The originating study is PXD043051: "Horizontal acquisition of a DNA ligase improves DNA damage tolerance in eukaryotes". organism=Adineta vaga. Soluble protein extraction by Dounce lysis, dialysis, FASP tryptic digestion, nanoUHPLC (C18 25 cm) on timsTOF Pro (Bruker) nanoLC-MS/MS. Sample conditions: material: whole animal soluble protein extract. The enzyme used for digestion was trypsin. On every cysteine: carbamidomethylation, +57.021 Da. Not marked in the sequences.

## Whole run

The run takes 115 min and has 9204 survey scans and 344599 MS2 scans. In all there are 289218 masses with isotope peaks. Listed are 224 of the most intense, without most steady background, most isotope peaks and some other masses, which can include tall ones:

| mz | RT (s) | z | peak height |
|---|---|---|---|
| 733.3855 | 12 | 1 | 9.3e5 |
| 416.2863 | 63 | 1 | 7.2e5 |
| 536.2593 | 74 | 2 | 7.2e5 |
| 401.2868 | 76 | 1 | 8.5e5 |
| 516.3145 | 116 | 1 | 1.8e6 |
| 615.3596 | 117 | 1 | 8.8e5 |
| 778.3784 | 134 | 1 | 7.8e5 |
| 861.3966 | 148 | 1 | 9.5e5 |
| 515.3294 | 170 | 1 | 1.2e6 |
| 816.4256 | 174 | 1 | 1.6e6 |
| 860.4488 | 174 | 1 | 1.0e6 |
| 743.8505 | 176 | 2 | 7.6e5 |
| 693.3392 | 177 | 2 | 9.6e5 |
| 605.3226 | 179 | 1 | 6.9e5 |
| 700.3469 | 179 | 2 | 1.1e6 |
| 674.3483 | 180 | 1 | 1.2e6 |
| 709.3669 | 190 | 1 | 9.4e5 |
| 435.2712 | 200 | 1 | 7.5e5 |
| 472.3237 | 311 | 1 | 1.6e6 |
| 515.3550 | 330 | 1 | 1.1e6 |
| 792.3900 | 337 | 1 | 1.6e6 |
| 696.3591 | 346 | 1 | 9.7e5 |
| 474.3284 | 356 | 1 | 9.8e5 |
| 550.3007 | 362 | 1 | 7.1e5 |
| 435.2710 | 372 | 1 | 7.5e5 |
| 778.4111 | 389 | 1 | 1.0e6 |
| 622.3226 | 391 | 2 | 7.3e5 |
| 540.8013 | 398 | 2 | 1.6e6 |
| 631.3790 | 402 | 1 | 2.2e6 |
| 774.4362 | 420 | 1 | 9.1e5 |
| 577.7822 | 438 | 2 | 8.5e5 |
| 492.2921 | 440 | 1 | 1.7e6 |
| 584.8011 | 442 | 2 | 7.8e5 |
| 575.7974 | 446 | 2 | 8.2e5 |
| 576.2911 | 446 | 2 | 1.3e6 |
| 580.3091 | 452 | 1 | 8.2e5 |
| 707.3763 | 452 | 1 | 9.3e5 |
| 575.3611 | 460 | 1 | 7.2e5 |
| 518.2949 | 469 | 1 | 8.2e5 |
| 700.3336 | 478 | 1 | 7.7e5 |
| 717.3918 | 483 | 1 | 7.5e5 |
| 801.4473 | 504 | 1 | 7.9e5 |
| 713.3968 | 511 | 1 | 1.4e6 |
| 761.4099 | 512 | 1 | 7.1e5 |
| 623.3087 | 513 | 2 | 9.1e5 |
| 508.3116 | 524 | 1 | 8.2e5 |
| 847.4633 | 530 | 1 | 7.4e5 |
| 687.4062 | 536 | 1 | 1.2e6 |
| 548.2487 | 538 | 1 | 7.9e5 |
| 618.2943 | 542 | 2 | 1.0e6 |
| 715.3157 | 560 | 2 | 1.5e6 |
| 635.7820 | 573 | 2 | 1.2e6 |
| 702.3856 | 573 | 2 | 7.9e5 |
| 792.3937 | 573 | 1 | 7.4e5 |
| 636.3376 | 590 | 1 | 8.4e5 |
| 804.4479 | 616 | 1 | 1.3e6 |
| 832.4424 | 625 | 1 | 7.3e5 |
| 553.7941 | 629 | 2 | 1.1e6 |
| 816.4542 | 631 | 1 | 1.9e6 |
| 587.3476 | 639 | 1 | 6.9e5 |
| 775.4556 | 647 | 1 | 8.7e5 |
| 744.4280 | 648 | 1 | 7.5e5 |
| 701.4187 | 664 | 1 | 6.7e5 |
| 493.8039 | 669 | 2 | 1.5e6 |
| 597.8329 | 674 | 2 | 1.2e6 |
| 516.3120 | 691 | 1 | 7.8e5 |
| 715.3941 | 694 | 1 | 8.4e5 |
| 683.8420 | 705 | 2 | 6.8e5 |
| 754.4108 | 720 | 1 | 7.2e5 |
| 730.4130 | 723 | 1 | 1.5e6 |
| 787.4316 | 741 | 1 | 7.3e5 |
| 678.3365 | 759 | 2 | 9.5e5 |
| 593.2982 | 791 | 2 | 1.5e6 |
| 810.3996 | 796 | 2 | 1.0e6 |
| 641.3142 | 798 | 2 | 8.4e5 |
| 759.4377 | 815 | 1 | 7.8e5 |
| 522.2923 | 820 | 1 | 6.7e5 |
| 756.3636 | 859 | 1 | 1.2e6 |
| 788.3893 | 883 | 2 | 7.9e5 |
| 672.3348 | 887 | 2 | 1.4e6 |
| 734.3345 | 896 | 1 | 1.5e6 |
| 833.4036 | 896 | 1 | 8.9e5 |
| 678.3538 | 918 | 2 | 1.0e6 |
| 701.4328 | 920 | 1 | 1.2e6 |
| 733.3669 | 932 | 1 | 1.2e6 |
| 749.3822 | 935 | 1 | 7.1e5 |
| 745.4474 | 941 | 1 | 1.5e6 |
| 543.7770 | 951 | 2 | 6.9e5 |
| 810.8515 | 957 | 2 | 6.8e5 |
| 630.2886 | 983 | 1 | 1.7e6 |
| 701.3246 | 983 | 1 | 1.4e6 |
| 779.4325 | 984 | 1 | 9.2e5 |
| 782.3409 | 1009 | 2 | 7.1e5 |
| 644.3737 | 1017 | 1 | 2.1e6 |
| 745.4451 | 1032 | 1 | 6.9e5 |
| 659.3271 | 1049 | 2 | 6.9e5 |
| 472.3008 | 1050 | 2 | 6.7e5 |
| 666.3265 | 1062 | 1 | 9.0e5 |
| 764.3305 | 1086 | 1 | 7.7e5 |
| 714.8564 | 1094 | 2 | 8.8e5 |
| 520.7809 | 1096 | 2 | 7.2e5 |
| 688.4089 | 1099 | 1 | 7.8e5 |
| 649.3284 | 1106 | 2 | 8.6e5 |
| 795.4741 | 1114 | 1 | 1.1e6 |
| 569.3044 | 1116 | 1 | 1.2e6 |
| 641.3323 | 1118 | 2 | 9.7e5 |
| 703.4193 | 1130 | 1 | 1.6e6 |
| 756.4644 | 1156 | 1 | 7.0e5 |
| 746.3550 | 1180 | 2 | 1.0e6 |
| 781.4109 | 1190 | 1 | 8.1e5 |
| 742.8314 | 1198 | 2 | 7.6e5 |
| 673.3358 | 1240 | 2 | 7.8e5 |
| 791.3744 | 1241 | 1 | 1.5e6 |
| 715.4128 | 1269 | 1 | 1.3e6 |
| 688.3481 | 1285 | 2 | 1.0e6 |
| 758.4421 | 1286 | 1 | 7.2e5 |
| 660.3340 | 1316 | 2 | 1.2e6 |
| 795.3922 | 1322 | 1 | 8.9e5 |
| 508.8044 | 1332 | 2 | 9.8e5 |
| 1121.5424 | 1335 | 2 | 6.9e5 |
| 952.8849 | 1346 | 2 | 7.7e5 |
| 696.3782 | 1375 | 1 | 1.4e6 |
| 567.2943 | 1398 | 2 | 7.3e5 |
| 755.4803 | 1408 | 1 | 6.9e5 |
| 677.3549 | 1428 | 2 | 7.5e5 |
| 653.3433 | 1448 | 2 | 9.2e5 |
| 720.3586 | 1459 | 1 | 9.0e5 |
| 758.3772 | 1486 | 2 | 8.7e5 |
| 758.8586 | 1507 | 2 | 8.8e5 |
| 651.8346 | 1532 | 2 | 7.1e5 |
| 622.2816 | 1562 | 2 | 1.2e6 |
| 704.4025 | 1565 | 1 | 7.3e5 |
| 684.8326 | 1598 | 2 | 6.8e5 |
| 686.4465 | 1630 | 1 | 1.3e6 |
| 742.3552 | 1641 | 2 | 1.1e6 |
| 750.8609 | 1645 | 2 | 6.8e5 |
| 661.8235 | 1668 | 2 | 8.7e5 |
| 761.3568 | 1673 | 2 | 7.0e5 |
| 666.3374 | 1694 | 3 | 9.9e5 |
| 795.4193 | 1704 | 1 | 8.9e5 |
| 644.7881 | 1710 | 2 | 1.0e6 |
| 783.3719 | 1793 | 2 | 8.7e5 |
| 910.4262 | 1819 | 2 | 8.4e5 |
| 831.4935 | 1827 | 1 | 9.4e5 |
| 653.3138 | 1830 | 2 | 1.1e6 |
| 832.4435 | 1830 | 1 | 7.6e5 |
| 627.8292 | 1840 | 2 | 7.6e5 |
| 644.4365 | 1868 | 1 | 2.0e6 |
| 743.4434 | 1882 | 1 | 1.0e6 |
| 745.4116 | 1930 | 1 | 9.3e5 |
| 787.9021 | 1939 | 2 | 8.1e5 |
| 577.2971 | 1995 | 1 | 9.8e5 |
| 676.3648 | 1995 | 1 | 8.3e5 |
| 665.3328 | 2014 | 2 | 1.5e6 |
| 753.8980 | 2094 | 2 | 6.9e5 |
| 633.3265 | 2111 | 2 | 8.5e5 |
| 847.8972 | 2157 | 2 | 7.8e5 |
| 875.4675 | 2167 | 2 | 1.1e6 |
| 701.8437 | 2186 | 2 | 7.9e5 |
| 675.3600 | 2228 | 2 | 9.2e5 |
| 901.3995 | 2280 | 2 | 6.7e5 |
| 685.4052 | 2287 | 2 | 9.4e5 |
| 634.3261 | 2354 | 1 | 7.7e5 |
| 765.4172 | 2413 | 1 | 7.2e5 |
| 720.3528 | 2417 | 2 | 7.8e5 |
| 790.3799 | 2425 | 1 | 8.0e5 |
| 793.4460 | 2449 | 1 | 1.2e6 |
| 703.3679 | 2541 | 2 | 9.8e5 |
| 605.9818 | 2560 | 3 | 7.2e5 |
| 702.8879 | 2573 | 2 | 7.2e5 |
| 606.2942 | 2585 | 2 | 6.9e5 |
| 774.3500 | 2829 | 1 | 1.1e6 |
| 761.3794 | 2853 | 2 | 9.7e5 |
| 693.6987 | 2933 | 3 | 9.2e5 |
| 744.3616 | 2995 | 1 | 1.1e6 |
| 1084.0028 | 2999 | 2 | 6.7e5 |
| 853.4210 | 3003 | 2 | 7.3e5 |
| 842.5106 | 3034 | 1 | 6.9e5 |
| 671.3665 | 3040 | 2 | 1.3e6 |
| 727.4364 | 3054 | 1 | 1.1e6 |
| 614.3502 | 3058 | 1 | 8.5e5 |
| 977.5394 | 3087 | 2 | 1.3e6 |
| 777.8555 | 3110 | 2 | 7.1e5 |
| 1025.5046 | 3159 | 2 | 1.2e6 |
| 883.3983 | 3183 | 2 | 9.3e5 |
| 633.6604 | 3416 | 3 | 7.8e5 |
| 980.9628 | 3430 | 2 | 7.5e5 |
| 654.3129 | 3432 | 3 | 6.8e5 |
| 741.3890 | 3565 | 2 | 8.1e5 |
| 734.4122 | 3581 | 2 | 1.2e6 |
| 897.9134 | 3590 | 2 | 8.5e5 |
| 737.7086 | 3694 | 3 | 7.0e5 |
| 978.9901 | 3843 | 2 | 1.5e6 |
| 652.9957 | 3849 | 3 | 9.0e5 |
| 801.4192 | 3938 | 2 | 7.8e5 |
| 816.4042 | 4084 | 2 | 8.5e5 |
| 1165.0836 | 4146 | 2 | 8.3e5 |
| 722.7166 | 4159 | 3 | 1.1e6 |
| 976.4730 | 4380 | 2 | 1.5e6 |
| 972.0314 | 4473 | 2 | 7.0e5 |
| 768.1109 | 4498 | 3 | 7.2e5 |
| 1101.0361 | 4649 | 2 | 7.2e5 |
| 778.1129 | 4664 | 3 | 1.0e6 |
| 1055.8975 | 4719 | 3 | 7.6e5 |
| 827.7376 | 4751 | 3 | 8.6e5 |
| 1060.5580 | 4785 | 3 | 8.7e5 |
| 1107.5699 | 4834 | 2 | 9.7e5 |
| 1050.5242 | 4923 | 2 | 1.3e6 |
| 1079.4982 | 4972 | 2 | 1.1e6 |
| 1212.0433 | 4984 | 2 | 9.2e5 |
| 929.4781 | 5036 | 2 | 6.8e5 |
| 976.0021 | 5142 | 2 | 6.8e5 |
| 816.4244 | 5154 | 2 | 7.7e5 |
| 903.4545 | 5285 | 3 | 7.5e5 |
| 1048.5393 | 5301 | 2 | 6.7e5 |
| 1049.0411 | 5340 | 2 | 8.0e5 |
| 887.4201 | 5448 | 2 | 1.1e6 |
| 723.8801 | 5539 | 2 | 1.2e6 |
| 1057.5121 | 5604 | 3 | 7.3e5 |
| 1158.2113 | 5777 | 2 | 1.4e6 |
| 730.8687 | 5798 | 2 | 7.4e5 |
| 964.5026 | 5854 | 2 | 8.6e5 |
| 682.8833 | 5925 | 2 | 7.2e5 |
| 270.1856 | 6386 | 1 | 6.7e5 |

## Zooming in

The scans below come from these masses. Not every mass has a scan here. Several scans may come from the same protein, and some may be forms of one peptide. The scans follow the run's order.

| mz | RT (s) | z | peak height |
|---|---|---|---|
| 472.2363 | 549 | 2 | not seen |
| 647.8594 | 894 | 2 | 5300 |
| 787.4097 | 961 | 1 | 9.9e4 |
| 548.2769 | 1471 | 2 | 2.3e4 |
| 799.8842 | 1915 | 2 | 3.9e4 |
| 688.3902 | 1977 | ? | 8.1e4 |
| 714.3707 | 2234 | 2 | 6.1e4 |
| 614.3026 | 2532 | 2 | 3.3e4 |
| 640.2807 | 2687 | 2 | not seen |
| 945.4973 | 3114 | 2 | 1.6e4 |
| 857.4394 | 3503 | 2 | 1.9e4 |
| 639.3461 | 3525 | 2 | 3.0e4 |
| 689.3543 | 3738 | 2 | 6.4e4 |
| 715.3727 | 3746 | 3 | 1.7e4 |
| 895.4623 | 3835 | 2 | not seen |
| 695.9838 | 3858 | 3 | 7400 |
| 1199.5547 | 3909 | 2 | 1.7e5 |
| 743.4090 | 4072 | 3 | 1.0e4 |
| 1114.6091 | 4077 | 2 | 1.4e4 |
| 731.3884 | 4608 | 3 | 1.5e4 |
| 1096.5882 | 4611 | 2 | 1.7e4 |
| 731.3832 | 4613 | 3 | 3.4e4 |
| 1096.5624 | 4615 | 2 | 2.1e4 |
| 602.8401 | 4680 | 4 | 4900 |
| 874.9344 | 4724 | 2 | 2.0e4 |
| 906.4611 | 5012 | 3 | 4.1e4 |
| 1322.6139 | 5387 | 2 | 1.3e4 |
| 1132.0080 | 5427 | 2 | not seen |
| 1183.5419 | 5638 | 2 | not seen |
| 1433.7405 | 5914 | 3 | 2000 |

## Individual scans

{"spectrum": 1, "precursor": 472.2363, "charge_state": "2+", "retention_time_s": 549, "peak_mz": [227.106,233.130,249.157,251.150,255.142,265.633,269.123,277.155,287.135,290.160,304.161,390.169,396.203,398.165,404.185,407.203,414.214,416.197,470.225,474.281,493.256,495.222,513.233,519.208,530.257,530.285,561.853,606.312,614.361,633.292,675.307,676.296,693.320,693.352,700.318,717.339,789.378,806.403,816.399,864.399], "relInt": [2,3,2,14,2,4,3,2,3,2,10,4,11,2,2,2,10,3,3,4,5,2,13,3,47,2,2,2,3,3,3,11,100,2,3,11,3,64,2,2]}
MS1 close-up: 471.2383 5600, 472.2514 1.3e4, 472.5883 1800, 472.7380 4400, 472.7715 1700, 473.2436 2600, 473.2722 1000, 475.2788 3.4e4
Shortlist:
- HLYPEER, 75%
From: exodeoxyribonuclease III (EDS130_LOCUS11122, A0A814BDD3, Adineta ricciae), if the peptide is right
Marked peaks:
* 693.320 = y5
* 806.403 = y6
* 530.257 = y4
* 251.150 = b2
* 513.233 = y4-NH3
* 396.203 = b3-H2O
* 676.296 = y5-NH3
* 414.214 = b3
* 304.161 = y2
* 493.256 = b4-H2O
* 265.633 = y4++
* 390.169 = int YPE
* 287.135 = y2-NH3
* 519.208 = int YPEE
* 675.307 = y5-H2O
* 789.378 = y6-NH3
* 277.155 = int LY

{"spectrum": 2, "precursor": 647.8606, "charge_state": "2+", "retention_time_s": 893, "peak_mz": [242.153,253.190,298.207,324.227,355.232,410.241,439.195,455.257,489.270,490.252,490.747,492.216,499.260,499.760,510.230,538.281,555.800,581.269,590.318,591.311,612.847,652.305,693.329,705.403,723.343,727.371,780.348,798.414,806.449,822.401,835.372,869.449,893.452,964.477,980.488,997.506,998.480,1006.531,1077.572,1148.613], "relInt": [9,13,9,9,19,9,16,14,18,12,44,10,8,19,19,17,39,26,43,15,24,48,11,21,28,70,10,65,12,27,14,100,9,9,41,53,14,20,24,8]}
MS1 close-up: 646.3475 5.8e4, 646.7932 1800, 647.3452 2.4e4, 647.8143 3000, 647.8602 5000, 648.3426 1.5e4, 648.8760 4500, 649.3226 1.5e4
Shortlist:
- ALLQAAHTEAAAK, 95%
From: exodeoxyribonuclease III (EDS130_LOCUS11122, A0A814BDD3, Adineta ricciae)
Marked peaks:
* 869.449 = y9
* 727.371 = y7
* 798.414 = y8
* 997.506 = y10
* 490.747 = y10-NH3++
* 590.318 = y6
* 980.488 = y10-NH3
* 555.800 = y11++
* 1077.572 = b11
* 705.403 = b7
* 1006.531 = b10
* 355.232 = int LLQ
* 489.270 = y5
* 439.195 = int AHTE
* 806.449 = b8
* 490.252 = y10-H2O++
* 298.207 = b3
* 242.153 = int LQ
* 1148.613 = b12
* 499.260 = y10++

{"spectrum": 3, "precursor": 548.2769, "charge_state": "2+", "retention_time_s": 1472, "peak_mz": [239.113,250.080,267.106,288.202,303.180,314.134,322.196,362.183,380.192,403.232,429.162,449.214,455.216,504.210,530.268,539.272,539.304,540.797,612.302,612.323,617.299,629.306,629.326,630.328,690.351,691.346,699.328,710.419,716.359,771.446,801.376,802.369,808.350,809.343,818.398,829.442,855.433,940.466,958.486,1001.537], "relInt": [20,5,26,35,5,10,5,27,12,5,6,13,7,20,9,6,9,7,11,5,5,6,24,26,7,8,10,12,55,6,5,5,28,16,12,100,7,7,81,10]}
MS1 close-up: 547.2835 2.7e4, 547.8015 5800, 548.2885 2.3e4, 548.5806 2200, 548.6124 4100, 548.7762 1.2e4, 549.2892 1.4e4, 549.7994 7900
Shortlist:
- HELSPEDLR, 99%
From: a variant or close relative of exodeoxyribonuclease III (EDS130_LOCUS11122, A0A814BDD3, Adineta ricciae)
Marked peaks:
* 829.442 = y7
* 958.486 = y8
* 716.359 = y6
* 288.202 = y2
* 808.350 = b7
* 362.183 = b3-H2O
* 267.106 = b2
* 629.326 = y5
* 239.113 = a2
* 449.214 = b4-H2O
* 380.192 = b3
* 612.302 = y5-NH3
* 314.134 = int SPE
* 699.328 = y6-NH3
* 940.466 = y8-H2O
* 455.216 = int PEDL
* 429.162 = int SPED
* 539.272 = precursor-H2O++
* 403.232 = y3

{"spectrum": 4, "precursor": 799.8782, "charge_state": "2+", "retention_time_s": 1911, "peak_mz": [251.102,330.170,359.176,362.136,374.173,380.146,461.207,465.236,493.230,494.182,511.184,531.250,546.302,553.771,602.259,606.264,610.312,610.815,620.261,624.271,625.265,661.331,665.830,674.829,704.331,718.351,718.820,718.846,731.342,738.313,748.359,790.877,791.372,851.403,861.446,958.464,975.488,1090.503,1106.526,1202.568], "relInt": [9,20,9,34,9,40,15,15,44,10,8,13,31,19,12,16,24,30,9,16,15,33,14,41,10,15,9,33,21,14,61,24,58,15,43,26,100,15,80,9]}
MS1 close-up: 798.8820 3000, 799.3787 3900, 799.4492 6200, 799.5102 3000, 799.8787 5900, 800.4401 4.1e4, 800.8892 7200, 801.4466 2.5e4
Shortlist:
- YSELMNLSDRNEK, 99%
From: Malic enzyme (IZO911_LOCUS37284, A0A815HYZ3, Adineta steineri)
Marked peaks:
* 975.488 = y8
* 1106.526 = y9
* 748.359 = y6
* 791.372 = precursor-NH3++
* 493.230 = b4
* 861.446 = y7
* 674.829 = y11++
* 380.146 = b3
* 362.136 = b3-H2O
* 661.331 = y5
* 546.302 = y4
* 610.815 = y10++ iso1
* 958.464 = y8-NH3
* 610.312 = y10++
* 790.877 = precursor-H2O++
* 731.342 = y6-NH3
* 553.771 = y9++
* 624.271 = b5
* 606.264 = b5-H2O
* 851.403 = b7
* 465.236 = a4
* 461.207 = int SELM
* 718.351 = y12++
* 665.830 = y11-H2O++
* 738.313 = b6
* 251.102 = b2
* 359.176 = int LMN
* 374.173 = int ELM

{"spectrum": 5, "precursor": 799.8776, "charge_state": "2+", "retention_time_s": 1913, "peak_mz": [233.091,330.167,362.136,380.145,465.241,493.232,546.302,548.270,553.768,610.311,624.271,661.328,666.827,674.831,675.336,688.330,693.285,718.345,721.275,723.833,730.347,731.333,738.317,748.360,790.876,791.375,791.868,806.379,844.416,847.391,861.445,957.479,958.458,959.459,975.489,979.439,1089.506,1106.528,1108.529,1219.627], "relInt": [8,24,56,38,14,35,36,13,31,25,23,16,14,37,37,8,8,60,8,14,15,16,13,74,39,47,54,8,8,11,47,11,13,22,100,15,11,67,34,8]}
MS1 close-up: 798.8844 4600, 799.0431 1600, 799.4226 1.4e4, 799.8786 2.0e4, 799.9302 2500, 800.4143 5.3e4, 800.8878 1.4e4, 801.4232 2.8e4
Same precursor as scan 4 and at about the same time. Recurring here: scan 4's y6, y7, y8, y9, y9++, y10++, y11++ and y12++.
Shortlist:
- YSELMNLSDRNEK, 99%
From: Malic enzyme (IZO911_LOCUS37284, A0A815HYZ3, Adineta steineri)
Marked peaks:
* 975.489 = y8
* 748.360 = y6
* 1106.528 = y9
* 718.345 = y12++
* 362.136 = b3-H2O
* 861.445 = y7
* 791.375 = precursor-H2O++ iso1
* 790.876 = precursor-H2O++
* 380.145 = b3
* 675.336 = y11++ iso1
* 674.831 = y11++
* 546.302 = y4
* 493.232 = b4
* 553.768 = y9++
* 610.311 = y10++
* 330.167 = int SEL
* 624.271 = b5
* 661.328 = y5
* 731.333 = y6-NH3
* 730.347 = y6-H2O
* 738.317 = b6
* 958.458 = y8-NH3
* 957.479 = y8-H2O
* 1089.506 = y9-NH3
* 233.091 = b2-H2O
* 844.416 = y7-NH3

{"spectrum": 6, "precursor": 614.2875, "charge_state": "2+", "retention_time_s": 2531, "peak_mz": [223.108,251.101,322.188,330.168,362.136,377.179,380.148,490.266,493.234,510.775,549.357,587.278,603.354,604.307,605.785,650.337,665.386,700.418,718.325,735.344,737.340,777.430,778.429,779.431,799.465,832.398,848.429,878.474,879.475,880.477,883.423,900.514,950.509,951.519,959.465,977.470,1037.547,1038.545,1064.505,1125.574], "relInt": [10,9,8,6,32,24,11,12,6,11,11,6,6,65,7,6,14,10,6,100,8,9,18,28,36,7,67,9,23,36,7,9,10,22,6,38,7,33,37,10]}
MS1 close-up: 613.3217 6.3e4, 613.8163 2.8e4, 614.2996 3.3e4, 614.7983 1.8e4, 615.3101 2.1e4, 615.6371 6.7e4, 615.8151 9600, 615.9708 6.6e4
Against scan 5, the neutral mass is about 371.18 Da lighter. Recurring here: scan 5's b3 and b4. Moved by the same mass: scan 5's y6 to 377.179 (y3 here), y7 to 490.266 (y4 here), y8 to 604.307 (y5 here), y9 to 735.344 (y6 here).
Shortlist:
- YSELMNLSDR, 99%
From: Malic enzyme (IZO911_LOCUS37284, A0A815HYZ3, Adineta steineri)
Marked peaks:
* 735.344 = y6
* 848.429 = y7
* 604.307 = y5
* 977.470 = y8
* 1064.505 = y9
* 362.136 = b3-H2O
* 377.179 = y3
* 490.266 = y4
* 380.148 = b3
* 223.108 = a2
* 251.101 = b2
* 605.785 = precursor-NH3++
* 587.278 = y5-NH3
* 330.168 = int SEL
* 959.465 = y8-H2O
* 718.325 = y6-NH3
* 493.234 = b4

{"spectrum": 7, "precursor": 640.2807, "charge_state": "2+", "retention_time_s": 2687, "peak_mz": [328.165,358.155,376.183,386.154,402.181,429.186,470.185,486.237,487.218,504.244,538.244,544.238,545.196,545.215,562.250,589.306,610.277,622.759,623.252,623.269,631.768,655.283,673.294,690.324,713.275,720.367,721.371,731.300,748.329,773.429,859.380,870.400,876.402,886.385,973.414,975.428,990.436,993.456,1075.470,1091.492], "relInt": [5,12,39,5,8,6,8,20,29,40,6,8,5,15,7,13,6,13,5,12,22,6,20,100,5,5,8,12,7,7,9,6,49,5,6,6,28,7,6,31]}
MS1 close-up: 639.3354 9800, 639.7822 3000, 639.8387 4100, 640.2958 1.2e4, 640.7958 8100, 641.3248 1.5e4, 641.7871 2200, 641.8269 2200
Shortlist:
- GMTNWWQNDK, 99%
From: Enoyl reductase (ER) domain-containing protein (XAT740_LOCUS16119, A0A814L2V3, Adineta ricciae)
Marked peaks:
* 690.324 = y5
* 876.402 = y6
* 504.244 = y4
* 376.183 = y3
* 1091.492 = y8
* 487.218 = y4-NH3
* 990.436 = y7
* 631.768 = precursor-NH3++
* 486.237 = y4-H2O
* 673.294 = y5-NH3
* 859.380 = y6-NH3
* 429.186 = int WQN
* 973.414 = y7-NH3
* 386.154 = b4-H2O

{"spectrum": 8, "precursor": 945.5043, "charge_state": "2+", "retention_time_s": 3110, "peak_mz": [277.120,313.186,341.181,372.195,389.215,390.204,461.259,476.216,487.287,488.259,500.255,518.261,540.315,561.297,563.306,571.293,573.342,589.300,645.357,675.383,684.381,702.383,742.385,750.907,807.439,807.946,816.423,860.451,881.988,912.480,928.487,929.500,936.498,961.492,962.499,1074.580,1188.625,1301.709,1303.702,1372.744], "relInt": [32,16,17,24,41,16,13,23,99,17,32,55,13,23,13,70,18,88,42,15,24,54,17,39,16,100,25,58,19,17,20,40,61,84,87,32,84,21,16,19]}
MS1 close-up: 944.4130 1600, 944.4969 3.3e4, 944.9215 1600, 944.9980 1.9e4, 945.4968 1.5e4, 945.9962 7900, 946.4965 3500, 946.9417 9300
Shortlist:
- EFLQAINITSQGTPDKK, 99%
From: exodeoxyribonuclease III (EDS130_LOCUS11122, A0A814BDD3, Adineta ricciae)
Marked peaks:
* 487.287 = y4
* 589.300 = b5
* 962.499 = y9 iso1
* 961.492 = y9
* 1188.625 = y11
* 571.293 = b5-H2O
* 936.498 = precursor-H2O++
* 860.451 = y8
* 518.261 = b4
* 702.383 = b6
* 645.357 = y6
* 929.500 = b8
* 750.907 = y14++
* 277.120 = b2
* 500.255 = b4-H2O
* 1074.580 = y10
* 816.423 = b7
* 684.381 = b6-H2O
* 372.195 = b3-H2O
* 1301.709 = y12
* 1372.744 = y13
* 341.181 = int PDK
* 742.385 = y14-NH3++
* 912.480 = b8-NH3
* 313.186 = int LQA
* 390.204 = b3
* 807.439 = y15++

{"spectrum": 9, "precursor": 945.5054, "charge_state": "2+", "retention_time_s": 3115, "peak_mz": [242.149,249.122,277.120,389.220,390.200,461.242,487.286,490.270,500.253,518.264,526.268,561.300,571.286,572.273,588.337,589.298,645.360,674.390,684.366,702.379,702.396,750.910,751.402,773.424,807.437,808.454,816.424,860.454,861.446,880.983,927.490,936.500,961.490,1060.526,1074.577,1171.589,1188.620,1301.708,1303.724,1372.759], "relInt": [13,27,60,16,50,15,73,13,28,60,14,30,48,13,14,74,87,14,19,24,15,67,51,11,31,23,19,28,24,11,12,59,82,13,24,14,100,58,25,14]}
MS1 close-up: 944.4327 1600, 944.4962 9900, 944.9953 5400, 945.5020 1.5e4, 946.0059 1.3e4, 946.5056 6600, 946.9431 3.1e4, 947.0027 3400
The same precursor as scan 8 and at about the same time. Shared peaks include that scan's y8, y9, y10, y11, y12, y13, y14++ and y15++.
Shortlist:
- EFLQAINITSQGTPDKK, 99%
From: exodeoxyribonuclease III (EDS130_LOCUS11122, A0A814BDD3, Adineta ricciae)
Marked peaks:
* 1188.620 = y11
* 645.360 = y6
* 961.490 = y9
* 589.298 = b5
* 487.286 = y4
* 750.910 = y14++
* 518.264 = b4
* 277.120 = b2
* 936.500 = precursor-H2O++
* 1301.708 = y12
* 390.200 = b3
* 571.286 = b5-H2O
* 807.437 = y15++
* 561.300 = a5
* 500.253 = b4-H2O
* 860.454 = y8
* 249.122 = a2
* 1074.577 = y10
* 702.379 = b6
* 684.366 = b6-H2O
* 816.424 = b7
* 389.220 = int FLQ
* 588.337 = y5
* 1171.589 = y11-NH3
* 1372.759 = y13
* 674.390 = a6
* 572.273 = b5-NH3
* 490.270 = a4
* 242.149 = int LQ
* 773.424 = y7
* 880.983 = y16++

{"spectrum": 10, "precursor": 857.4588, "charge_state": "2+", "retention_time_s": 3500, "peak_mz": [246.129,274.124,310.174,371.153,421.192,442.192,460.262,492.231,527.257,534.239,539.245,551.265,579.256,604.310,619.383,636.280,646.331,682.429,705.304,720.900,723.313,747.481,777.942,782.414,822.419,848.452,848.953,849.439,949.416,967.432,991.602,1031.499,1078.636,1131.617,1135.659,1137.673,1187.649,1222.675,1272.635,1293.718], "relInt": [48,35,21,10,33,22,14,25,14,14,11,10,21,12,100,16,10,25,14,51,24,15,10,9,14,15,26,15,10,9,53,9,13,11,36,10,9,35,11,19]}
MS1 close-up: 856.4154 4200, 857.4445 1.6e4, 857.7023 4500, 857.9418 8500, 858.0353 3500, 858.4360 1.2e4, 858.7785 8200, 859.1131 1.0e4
Shortlist: none found

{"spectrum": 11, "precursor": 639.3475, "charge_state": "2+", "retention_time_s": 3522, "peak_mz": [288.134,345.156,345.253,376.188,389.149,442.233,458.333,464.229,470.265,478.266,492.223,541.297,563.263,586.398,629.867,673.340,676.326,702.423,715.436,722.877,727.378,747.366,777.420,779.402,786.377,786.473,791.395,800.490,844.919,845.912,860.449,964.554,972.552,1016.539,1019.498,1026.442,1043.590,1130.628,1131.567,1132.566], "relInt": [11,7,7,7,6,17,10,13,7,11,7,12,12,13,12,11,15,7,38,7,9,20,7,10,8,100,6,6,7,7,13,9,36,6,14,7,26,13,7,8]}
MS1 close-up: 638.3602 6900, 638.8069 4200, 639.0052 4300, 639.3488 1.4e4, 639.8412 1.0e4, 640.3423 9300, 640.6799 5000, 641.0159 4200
Shortlist:
- FSAWAEQIVVK, 99%
From: Enoyl reductase (ER) domain-containing protein (XAT740_LOCUS16119, A0A814L2V3, Adineta ricciae)
Marked peaks:
* 786.473 = y7
* 715.436 = y6
* 972.552 = y8
* 1043.590 = y9
* 442.233 = int AEQI
* 586.398 = y5
* 464.229 = a4
* 1130.628 = y10
* 563.263 = b5
* 288.134 = b3-H2O
* 478.266 = y8-NH3++
* 458.333 = y4
* 470.265 = int EQIV
* 345.156 = int SAW
* 345.253 = y3
* 492.223 = b4

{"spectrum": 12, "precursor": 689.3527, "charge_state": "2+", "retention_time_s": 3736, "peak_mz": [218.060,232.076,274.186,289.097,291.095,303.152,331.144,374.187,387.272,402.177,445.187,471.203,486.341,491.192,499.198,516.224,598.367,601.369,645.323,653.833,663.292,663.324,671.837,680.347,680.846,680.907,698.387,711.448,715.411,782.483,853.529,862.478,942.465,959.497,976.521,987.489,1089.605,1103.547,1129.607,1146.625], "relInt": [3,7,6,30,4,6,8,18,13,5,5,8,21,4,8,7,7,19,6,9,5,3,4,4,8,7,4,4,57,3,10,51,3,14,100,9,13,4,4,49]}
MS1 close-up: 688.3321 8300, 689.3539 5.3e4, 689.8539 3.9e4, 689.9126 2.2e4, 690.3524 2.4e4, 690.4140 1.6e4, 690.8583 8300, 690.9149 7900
Shortlist:
- ACGINFNDVLVR, 99%
From: Enoyl reductase (ER) domain-containing protein (XAT740_LOCUS16119, A0A814L2V3, Adineta ricciae)
Marked peaks:
* 976.521 = y8
* 715.411 = y6
* 862.478 = y7
* 1146.625 = y10
* 289.097 = b3
* 486.341 = y4
* 601.369 = y5
* 374.187 = a4
* 959.497 = y8-NH3
* 1089.605 = y9
* 387.272 = y3
* 653.833 = y11++
* 499.198 = b5-NH3
* 331.144 = int CGI
* 516.224 = b5
* 232.076 = b2
* 645.323 = y11-NH3++
* 274.186 = y2
* 402.177 = b4
* 445.187 = int CGIN
* 663.292 = b6
* 680.347 = precursor-H2O++
* 1129.607 = y10-NH3
* 698.387 = y6-NH3
* 491.192 = int NFND
* 218.060 = int CG

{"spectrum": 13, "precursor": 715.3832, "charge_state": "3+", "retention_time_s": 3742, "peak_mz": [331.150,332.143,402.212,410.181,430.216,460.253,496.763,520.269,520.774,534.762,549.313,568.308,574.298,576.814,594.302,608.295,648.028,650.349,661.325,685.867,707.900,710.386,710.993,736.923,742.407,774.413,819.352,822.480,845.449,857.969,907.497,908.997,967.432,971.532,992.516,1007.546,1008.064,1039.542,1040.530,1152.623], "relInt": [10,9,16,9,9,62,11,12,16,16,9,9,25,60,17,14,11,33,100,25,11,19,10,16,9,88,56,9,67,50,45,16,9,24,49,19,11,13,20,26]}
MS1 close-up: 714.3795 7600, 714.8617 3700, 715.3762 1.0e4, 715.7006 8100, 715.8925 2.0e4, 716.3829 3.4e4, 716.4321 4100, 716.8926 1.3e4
Shortlist:
- MAKINERPVIFALSNPTSR, 90%
From: Malic enzyme (IZO911_LOCUS37284, A0A815HYZ3, Adineta steineri)
Marked peaks:
* 661.325 = y6
* 774.413 = y7
* 845.449 = y8
* 460.253 = y4
* 992.516 = y9
* 907.497 = y16++
* 574.298 = y5
* 496.763 = y9++

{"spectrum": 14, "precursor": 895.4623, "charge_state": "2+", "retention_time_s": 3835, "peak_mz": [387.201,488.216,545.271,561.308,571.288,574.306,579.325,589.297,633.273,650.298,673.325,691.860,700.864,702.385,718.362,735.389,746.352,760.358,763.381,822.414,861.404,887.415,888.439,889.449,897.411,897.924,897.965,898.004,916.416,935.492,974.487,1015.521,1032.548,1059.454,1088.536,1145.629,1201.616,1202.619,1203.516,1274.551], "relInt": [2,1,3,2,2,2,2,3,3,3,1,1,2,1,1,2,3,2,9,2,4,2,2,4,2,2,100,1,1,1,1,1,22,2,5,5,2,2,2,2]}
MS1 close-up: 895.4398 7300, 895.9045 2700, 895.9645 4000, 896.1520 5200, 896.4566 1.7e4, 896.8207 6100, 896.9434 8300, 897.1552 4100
Shortlist:
- EFLQAINITSQGTPDR, 99%
From: a variant or close relative of exodeoxyribonuclease III (EDS130_LOCUS11122, A0A814BDD3, Adineta ricciae)
Marked peaks:
* 1088.536 = y10
* 861.404 = y8
* 589.297 = b5
* 545.271 = y5
* 387.201 = y3
* 822.414 = y15-NH3++
* 760.358 = y7
* 700.864 = y13++
* 1202.619 = y11 iso1
* 571.288 = b5-H2O
* 1201.616 = y11
* 974.487 = y9
* 702.385 = b6
* 691.860 = y13-H2O++
* 673.325 = y6

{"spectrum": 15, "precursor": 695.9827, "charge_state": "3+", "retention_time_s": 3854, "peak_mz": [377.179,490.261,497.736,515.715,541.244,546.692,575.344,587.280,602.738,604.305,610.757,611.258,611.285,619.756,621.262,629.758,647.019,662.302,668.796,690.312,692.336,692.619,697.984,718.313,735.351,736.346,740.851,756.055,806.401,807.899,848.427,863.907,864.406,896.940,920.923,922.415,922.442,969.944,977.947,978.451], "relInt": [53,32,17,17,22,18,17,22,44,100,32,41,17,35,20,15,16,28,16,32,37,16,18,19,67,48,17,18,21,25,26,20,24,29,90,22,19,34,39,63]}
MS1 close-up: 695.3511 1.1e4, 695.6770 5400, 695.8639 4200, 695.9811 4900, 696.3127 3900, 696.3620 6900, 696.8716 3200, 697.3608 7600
Against scan 6, this peptide measures about 858.37 Da heavier. Recurring here: that scan's y3, y4, y5, y6 and y7.
Shortlist:
- MNNDLDRYSELMNLSDR, 99%
From: Malic enzyme (IZO911_LOCUS37284, A0A815HYZ3, Adineta steineri)
Marked peaks:
* 604.305 = y5
* 920.923 = y15++
* 735.351 = y6
* 978.451 = y16++ iso1
* 377.179 = y3
* 611.258 = b10-H2O++ iso1
* 977.947 = y16++
* 692.336 = y11++
* 619.756 = b10++
* 490.261 = y4
* 690.312 = precursor-NH3+++
* 610.757 = b10-H2O++
* 848.427 = y7
* 864.406 = y14++ iso1
* 587.280 = y5-NH3
* 806.401 = y13++
* 863.907 = y14++
* 718.313 = y6-NH3
* 740.851 = y12-H2O++

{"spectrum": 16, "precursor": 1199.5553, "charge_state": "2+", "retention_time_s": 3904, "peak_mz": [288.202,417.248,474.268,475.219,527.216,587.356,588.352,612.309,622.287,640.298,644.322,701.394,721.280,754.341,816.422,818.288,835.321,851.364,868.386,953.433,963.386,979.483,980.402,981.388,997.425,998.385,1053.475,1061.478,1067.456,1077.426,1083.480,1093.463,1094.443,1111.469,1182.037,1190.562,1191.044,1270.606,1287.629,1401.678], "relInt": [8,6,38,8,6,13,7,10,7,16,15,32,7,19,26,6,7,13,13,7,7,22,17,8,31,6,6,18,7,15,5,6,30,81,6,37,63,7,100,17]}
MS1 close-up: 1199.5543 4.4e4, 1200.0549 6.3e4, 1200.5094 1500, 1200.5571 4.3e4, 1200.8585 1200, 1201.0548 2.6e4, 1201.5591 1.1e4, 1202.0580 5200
Shortlist: not identified

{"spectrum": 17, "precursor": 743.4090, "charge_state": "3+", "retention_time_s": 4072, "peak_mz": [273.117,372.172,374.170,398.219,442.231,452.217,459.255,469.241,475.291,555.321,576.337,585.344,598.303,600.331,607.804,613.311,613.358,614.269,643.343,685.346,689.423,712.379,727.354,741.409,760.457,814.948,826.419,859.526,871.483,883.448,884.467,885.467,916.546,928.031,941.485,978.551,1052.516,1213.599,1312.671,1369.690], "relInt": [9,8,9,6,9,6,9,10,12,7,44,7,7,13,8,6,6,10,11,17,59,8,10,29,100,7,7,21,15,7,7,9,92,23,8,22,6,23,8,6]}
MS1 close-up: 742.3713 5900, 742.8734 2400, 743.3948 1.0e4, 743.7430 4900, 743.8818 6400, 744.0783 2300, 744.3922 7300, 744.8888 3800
Shortlist:
- SGQTLLFHSAGGGVGVALTQLSK, 99%
From: Enoyl reductase (ER) domain-containing protein (XAT740_LOCUS16119, A0A814L2V3, Adineta ricciae)
Marked peaks:
* 760.457 = y7
* 916.546 = y9
* 689.423 = y6
* 576.337 = y5
* 741.409 = y16++
* 928.031 = y19++
* 1213.599 = b13
* 978.551 = y20++
* 859.526 = y8
* 685.346 = b15++
* 871.483 = y18++
* 600.331 = b6
* 475.291 = y4
* 469.241 = b5-H2O
* 374.170 = b4
* 273.117 = b3
* 941.485 = b20++
* 1312.671 = b14
* 814.948 = y17++
* 598.303 = b13-H2O++
* 884.467 = b8
* 398.219 = int LFH
* 1369.690 = b15

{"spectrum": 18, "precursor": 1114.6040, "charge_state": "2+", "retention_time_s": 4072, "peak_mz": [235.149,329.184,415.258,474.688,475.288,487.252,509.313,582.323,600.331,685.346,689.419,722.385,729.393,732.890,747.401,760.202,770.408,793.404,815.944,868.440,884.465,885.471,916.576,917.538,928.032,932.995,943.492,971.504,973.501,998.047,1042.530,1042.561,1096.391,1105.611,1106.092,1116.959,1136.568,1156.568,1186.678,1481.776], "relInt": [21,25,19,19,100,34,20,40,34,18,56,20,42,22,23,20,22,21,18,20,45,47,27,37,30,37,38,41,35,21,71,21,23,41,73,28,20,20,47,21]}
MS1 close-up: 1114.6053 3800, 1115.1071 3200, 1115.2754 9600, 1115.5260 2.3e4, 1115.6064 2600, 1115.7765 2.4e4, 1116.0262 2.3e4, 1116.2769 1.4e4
Same neutral mass as scan 17, at another charge and at about the same time. Recurring here: scan 17's b6, b8, b15++, y4, y6 and y19++.
Shortlist:
- SGQTLLFHSAGGGVGVALTQLSK, 99%
From: Enoyl reductase (ER) domain-containing protein (XAT740_LOCUS16119, A0A814L2V3, Adineta ricciae)
Marked peaks:
* 475.288 = y4
* 1106.092 = precursor-NH3++
* 1042.530 = b10
* 689.419 = y6
* 885.471 = b8 iso1
* 1186.678 = y13
* 884.465 = b8
* 729.393 = b7-H2O
* 1105.611 = precursor-H2O++
* 971.504 = b9
* 582.323 = b6-H2O
* 932.995 = b20-NH3++
* 487.252 = b5
* 600.331 = b6
* 928.032 = y19++
* 329.184 = int QLS
* 747.401 = b7
* 770.408 = b17++
* 732.890 = y16-NH3++
* 1042.561 = y21++
* 998.047 = b21++
* 1156.568 = b12
* 685.346 = b15++

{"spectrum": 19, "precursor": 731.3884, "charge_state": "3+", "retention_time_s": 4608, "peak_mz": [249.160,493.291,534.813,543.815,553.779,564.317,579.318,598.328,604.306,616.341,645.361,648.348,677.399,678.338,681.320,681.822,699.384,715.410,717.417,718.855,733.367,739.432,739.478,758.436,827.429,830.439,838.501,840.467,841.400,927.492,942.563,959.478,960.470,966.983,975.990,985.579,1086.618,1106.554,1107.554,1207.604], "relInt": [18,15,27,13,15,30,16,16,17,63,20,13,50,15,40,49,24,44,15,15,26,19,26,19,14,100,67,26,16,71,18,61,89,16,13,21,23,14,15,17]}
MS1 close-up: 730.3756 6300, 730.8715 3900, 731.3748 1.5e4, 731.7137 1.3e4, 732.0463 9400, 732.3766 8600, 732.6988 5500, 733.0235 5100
Shortlist:
- IKPVVDSVFTFDEVNNAIGK, 90%
From: Enoyl reductase (ER) domain-containing protein (XAT740_LOCUS16119, A0A814L2V3, Adineta ricciae)
Marked peaks:
* 838.501 = b8
* 616.341 = y6
* 959.478 = y9
* 715.410 = y7
* 534.813 = b10-H2O++
* 1086.618 = b10
* 985.579 = b9
* 739.432 = b7
* 1207.604 = y11
* 604.306 = y11++
* 966.983 = y18-H2O++
* 1107.554 = y10 iso1
* 493.291 = b9++
* 718.855 = y13-NH3++
* 553.779 = y10++
* 827.429 = y8-NH3
* 1106.554 = y10
* 975.990 = y18++
* 543.815 = b10++

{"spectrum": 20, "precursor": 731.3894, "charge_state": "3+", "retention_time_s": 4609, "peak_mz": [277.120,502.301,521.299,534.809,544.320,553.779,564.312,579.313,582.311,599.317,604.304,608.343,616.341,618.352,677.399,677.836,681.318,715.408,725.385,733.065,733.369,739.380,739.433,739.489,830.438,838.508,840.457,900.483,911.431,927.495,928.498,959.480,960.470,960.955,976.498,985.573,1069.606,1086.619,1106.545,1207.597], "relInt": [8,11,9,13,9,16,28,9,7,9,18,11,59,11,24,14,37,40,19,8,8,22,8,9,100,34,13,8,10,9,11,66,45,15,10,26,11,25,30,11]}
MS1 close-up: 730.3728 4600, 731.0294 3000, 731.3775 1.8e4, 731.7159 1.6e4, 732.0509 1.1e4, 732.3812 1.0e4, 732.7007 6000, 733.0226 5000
Same precursor as scan 19 and at about the same time. Recurring here: that scan's b10, y6, y7, y9, y10, y10++, y11 and y11++.
Shortlist:
- IKPVVDSVFTFDEVNNAIGK, 90%
From: Enoyl reductase (ER) domain-containing protein (XAT740_LOCUS16119, A0A814L2V3, Adineta ricciae)
Marked peaks:
* 959.480 = y9
* 616.341 = y6
* 715.408 = y7
* 838.508 = b8
* 1106.545 = y10
* 985.573 = b9
* 1086.619 = b10
* 739.380 = b13++
* 725.385 = precursor-H2O+++
* 604.304 = y11++
* 553.779 = y10++
* 677.836 = y12++
* 534.809 = b10-H2O++
* 1207.597 = y11
* 502.301 = y5
* 1069.606 = b10-NH3
* 608.343 = b11-H2O++
* 599.317 = y6-NH3
* 739.433 = b7

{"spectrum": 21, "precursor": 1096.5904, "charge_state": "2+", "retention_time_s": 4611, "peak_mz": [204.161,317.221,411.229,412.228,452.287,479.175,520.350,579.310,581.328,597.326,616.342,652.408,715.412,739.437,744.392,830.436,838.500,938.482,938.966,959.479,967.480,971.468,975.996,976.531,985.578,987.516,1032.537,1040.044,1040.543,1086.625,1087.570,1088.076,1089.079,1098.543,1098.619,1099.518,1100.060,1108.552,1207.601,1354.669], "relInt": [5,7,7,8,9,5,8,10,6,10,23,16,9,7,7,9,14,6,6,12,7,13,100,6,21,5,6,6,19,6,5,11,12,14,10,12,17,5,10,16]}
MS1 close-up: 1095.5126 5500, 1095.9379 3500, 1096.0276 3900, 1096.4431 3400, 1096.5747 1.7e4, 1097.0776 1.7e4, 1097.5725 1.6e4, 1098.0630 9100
Same neutral mass as scan 20, in a different charge state and at about the same time. Shared peaks include scan 20's b7, b8, b9, b10, y6, y7, y9 and y11.
Shortlist:
- IKPVVDSVFTFDEVNNAIGK, 99%
From: Enoyl reductase (ER) domain-containing protein (XAT740_LOCUS16119, A0A814L2V3, Adineta ricciae)
Marked peaks:
* 975.996 = y18++
* 616.342 = y6
* 985.578 = b9
* 1354.669 = y12
* 652.408 = b6
* 838.500 = b8
* 959.479 = y9
* 1088.076 = precursor-NH3++
* 597.326 = int PVVDSV
* 1207.601 = y11
* 715.412 = y7
* 520.350 = b5-NH3
* 411.229 = int PVVD
* 967.480 = y18-NH3++
* 739.437 = b7
* 317.221 = y3
* 938.482 = b17++
* 1040.044 = y19++
* 1086.625 = b10

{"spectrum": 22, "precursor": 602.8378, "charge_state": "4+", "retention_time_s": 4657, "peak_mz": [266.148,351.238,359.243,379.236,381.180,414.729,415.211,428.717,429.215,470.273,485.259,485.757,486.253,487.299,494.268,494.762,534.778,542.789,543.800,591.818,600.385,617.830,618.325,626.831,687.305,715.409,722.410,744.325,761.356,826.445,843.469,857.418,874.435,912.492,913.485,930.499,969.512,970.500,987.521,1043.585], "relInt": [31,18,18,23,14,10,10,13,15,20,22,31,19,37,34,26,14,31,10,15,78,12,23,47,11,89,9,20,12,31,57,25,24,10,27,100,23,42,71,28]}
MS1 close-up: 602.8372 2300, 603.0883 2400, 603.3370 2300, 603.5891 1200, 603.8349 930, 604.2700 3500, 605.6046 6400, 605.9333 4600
Shortlist: unidentified

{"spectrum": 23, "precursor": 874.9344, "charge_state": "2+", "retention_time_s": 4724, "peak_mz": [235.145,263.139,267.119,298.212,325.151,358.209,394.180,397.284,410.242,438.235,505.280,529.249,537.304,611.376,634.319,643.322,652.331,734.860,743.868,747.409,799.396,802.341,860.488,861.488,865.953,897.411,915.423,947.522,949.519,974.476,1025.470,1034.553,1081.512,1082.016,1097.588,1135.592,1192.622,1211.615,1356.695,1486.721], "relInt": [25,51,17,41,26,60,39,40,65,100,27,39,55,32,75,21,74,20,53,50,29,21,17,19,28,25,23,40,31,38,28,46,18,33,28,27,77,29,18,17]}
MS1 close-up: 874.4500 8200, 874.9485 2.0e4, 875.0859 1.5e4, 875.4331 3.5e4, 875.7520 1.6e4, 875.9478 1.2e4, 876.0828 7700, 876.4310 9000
Shortlist:
- YVMYGTSSLLSWDVK, 99%
From: Enoyl reductase (ER) domain-containing protein (XAT740_LOCUS16119, A0A814L2V3, Adineta ricciae)
Marked peaks:
* 1192.622 = y11
* 634.319 = y5
* 743.868 = y13++
* 263.139 = b2
* 747.409 = y6
* 1034.553 = y9
* 947.522 = y8
* 394.180 = b3
* 1135.592 = y10
* 235.145 = a2
* 802.341 = b7
* 734.860 = y13-H2O++
* 861.488 = y7 iso1
* 860.488 = y7
* 1486.721 = y13

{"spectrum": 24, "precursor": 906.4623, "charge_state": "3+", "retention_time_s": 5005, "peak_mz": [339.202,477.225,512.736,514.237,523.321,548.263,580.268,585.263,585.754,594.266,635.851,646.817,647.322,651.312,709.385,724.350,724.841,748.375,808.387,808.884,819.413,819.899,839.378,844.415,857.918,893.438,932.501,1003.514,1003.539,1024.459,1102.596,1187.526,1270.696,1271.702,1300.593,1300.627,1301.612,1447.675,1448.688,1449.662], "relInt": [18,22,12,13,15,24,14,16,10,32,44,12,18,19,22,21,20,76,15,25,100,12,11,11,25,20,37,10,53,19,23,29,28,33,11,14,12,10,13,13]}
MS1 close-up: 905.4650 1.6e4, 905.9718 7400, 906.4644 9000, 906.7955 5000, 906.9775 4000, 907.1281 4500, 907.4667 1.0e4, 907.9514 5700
Shortlist:
- TFHPGQGNNAYIFPAVALATVACAAR, 99%
From: Malic enzyme (IZO911_LOCUS37284, A0A815HYZ3, Adineta steineri)
Marked peaks:
* 819.413 = y8
* 748.375 = y7
* 1003.539 = y10
* 635.851 = y13++
* 932.501 = y9
* 1271.702 = y13 iso1
* 594.266 = b11++
* 1187.526 = b11
* 1270.696 = y13
* 808.884 = b15++ iso1
* 857.918 = b16++
* 548.263 = y5
* 1102.596 = y11
* 477.225 = y4
* 709.385 = y14++
* 724.350 = b13++
* 893.438 = b17++
* 1024.459 = b10
* 339.202 = int PAVA
* 647.322 = y6
* 585.263 = b11-H2O++
* 808.387 = b15++
* 523.321 = int PAVALA
* 1448.688 = b13 iso1
* 512.736 = b10++
* 839.378 = b8
* 1300.593 = b12
* 585.754 = b11-NH3++
* 1447.675 = b13

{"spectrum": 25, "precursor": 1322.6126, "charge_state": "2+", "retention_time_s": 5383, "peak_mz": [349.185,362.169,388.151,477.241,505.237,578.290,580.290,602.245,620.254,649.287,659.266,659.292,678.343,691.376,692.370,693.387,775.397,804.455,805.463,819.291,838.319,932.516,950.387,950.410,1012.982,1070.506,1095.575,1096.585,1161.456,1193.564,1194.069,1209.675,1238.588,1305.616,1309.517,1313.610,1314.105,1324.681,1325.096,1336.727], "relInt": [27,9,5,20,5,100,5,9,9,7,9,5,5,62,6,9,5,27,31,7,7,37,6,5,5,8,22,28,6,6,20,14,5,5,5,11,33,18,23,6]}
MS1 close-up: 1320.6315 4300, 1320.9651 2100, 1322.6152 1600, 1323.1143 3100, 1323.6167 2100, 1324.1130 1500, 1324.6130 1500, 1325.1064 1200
Shortlist:
- EEFVDGCLNDEQLYQLLTQSSR, 99%
From: exodeoxyribonuclease III (EDS130_LOCUS11122, A0A814BDD3, Adineta ricciae)
Marked peaks:
* 578.290 = y5
* 691.376 = y6
* 932.516 = y8
* 1314.105 = precursor-NH3++
* 1096.585 = y9 iso1
* 349.185 = y3
* 804.455 = y7
* 1095.575 = y9
* 477.241 = y4
* 1313.610 = precursor-H2O++
* 602.245 = b5-H2O
* 659.266 = b6-H2O
* 620.254 = b5
* 362.169 = int FVD
* 1070.506 = y18++
* 819.291 = b7-H2O
* 950.387 = b8
* 1161.456 = b10-H2O
* 1193.564 = y20++
* 1336.727 = y11
* 388.151 = b3-H2O
* 505.237 = b4
* 1012.982 = y17++

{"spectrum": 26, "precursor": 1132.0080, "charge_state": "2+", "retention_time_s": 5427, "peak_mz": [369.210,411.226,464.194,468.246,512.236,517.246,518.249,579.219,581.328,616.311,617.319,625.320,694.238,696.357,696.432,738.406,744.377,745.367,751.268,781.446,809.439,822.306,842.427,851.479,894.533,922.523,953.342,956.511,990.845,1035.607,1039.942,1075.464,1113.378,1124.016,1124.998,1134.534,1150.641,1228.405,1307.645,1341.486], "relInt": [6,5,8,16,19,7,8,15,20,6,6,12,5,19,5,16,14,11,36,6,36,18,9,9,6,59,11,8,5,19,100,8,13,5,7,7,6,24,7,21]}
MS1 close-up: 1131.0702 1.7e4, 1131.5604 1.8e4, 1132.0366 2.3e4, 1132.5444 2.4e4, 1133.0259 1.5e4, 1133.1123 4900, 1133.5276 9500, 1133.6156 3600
Shortlist: none found

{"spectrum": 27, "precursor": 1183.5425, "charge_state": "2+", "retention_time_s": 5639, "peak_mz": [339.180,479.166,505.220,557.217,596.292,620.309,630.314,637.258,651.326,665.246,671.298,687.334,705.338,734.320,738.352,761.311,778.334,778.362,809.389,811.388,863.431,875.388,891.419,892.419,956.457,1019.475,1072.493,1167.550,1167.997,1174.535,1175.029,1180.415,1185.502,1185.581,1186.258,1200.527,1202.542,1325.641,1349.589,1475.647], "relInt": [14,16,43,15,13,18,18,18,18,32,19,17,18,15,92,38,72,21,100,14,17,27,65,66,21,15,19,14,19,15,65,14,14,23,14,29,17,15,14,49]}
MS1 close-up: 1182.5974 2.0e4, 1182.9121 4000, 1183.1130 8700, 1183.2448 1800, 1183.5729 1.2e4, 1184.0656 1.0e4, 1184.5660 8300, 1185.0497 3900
Shortlist:
- FGWNCLIQFEDFASQNAYR, 99%
From: Malic enzyme (IZO911_LOCUS37284, A0A815HYZ3, Adineta steineri)
Marked peaks:
* 809.389 = y7
* 738.352 = y6
* 778.334 = b6
* 892.419 = b7 iso1
* 891.419 = b7
* 1175.029 = precursor-NH3++
* 1475.647 = y12
* 505.220 = b4
* 761.311 = b6-NH3
* 665.246 = b5
* 1200.527 = y10
* 956.457 = y8
* 1072.493 = y17-H2O++
* 637.258 = a5
* 651.326 = y5
* 1174.535 = precursor-H2O++
* 1019.475 = b8

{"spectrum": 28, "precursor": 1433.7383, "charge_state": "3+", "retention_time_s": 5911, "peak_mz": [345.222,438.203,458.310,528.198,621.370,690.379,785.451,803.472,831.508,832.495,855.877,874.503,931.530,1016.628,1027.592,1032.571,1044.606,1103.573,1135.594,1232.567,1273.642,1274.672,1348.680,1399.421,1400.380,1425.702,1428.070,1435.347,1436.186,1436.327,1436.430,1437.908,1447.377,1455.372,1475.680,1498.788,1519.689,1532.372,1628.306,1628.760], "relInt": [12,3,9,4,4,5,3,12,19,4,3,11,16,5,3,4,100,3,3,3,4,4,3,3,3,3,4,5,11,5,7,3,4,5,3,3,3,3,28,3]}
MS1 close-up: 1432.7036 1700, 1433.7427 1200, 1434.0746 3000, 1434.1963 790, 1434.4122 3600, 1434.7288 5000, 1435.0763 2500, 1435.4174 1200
Shortlist:
- LQLYTAIAGIPPQDCLPIMLDVGTNNEEISSNPLYIGLR, 90%
From: Malic enzyme (IZO911_LOCUS37284, A0A815HYZ3, Adineta steineri)
Marked peaks:
* 1044.606 = b10
* 1628.306 = y29++
* 831.508 = y7
* 931.530 = b9
* 345.222 = y3
* 803.472 = b7
* 874.503 = b8
* 458.310 = y4
* 690.379 = b6
* 1428.070 = precursor-NH3+++
* 621.370 = y5
* 1032.571 = y9
* 1027.592 = b10-NH3
* 785.451 = b7-H2O

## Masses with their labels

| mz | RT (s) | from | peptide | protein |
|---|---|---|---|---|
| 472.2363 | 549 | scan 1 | HLYPEER (uncertain) | exodeoxyribonuclease III (A0A814BDD3), if the peptide is right |
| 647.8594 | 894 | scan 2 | ALLQAAHTEAAAK | exodeoxyribonuclease III (A0A814BDD3) |
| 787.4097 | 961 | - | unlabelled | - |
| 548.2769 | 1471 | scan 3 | HELSPEDLR | a variant or close relative of exodeoxyribonuclease III (A0A814BDD3) |
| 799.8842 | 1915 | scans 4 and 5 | YSELMNLSDRNEK | Malic enzyme (A0A815HYZ3) |
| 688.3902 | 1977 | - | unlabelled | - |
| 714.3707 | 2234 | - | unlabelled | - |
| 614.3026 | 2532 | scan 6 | YSELMNLSDR | Malic enzyme (A0A815HYZ3) |
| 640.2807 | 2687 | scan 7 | GMTNWWQNDK | Enoyl reductase (ER) domain-containing protein (A0A814L2V3) |
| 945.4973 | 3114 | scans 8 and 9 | EFLQAINITSQGTPDKK | exodeoxyribonuclease III (A0A814BDD3) |
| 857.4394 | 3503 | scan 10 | unlabelled | - |
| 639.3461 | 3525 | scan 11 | FSAWAEQIVVK | Enoyl reductase (ER) domain-containing protein (A0A814L2V3) |
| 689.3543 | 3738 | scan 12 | ACGINFNDVLVR | Enoyl reductase (ER) domain-containing protein (A0A814L2V3) |
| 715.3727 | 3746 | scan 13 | MAKINERPVIFALSNPTSR | Malic enzyme (A0A815HYZ3) |
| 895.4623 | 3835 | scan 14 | EFLQAINITSQGTPDR | a variant or close relative of exodeoxyribonuclease III (A0A814BDD3) |
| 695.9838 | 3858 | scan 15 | MNNDLDRYSELMNLSDR | Malic enzyme (A0A815HYZ3) |
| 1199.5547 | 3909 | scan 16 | unlabelled | - |
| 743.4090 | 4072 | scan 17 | SGQTLLFHSAGGGVGVALTQLSK | Enoyl reductase (ER) domain-containing protein (A0A814L2V3) |
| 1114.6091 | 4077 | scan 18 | SGQTLLFHSAGGGVGVALTQLSK | Enoyl reductase (ER) domain-containing protein (A0A814L2V3) |
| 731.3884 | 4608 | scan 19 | IKPVVDSVFTFDEVNNAIGK | Enoyl reductase (ER) domain-containing protein (A0A814L2V3) |
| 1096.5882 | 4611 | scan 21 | IKPVVDSVFTFDEVNNAIGK | Enoyl reductase (ER) domain-containing protein (A0A814L2V3) |
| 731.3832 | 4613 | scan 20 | IKPVVDSVFTFDEVNNAIGK | Enoyl reductase (ER) domain-containing protein (A0A814L2V3) |
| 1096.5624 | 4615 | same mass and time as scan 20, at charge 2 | IKPVVDSVFTFDEVNNAIGK | Enoyl reductase (ER) domain-containing protein (A0A814L2V3) |
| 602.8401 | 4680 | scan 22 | unlabelled | - |
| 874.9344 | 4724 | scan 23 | YVMYGTSSLLSWDVK | Enoyl reductase (ER) domain-containing protein (A0A814L2V3) |
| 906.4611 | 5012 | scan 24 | TFHPGQGNNAYIFPAVALATVACAAR | Malic enzyme (A0A815HYZ3) |
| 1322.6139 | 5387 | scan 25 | EEFVDGCLNDEQLYQLLTQSSR | exodeoxyribonuclease III (A0A814BDD3) |
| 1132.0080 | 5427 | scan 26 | unlabelled | - |
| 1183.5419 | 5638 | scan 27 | FGWNCLIQFEDFASQNAYR | Malic enzyme (A0A815HYZ3) |
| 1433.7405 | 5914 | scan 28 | LQLYTAIAGIPPQDCLPIMLDVGTNNEEISSNPLYIGLR | Malic enzyme (A0A815HYZ3) |

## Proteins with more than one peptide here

- Scans 2, 3, 8, 9, 14 and 25: 5 peptides of exodeoxyribonuclease III (EDS130_LOCUS11122, A0A814BDD3, Adineta ricciae) or of its close relatives. Scan 1 may belong here too.
- Scans 4, 5, 6, 13, 15, 24, 27 and 28: 7 peptides of Malic enzyme (IZO911_LOCUS37284, A0A815HYZ3, Adineta steineri). These scans cover residues 98-117, 207-245, 269-287, 429-447 and 480-505 of its 614 residues.
- Scans 7, 11, 12, 17, 18, 19, 20, 21 and 23: 6 peptides of Enoyl reductase (ER) domain-containing protein (XAT740_LOCUS16119, A0A814L2V3, Adineta ricciae). These scans cover residues 53-64, 108-118, 156-178, 248-262, 270-279 and 328-347 of its 410 residues.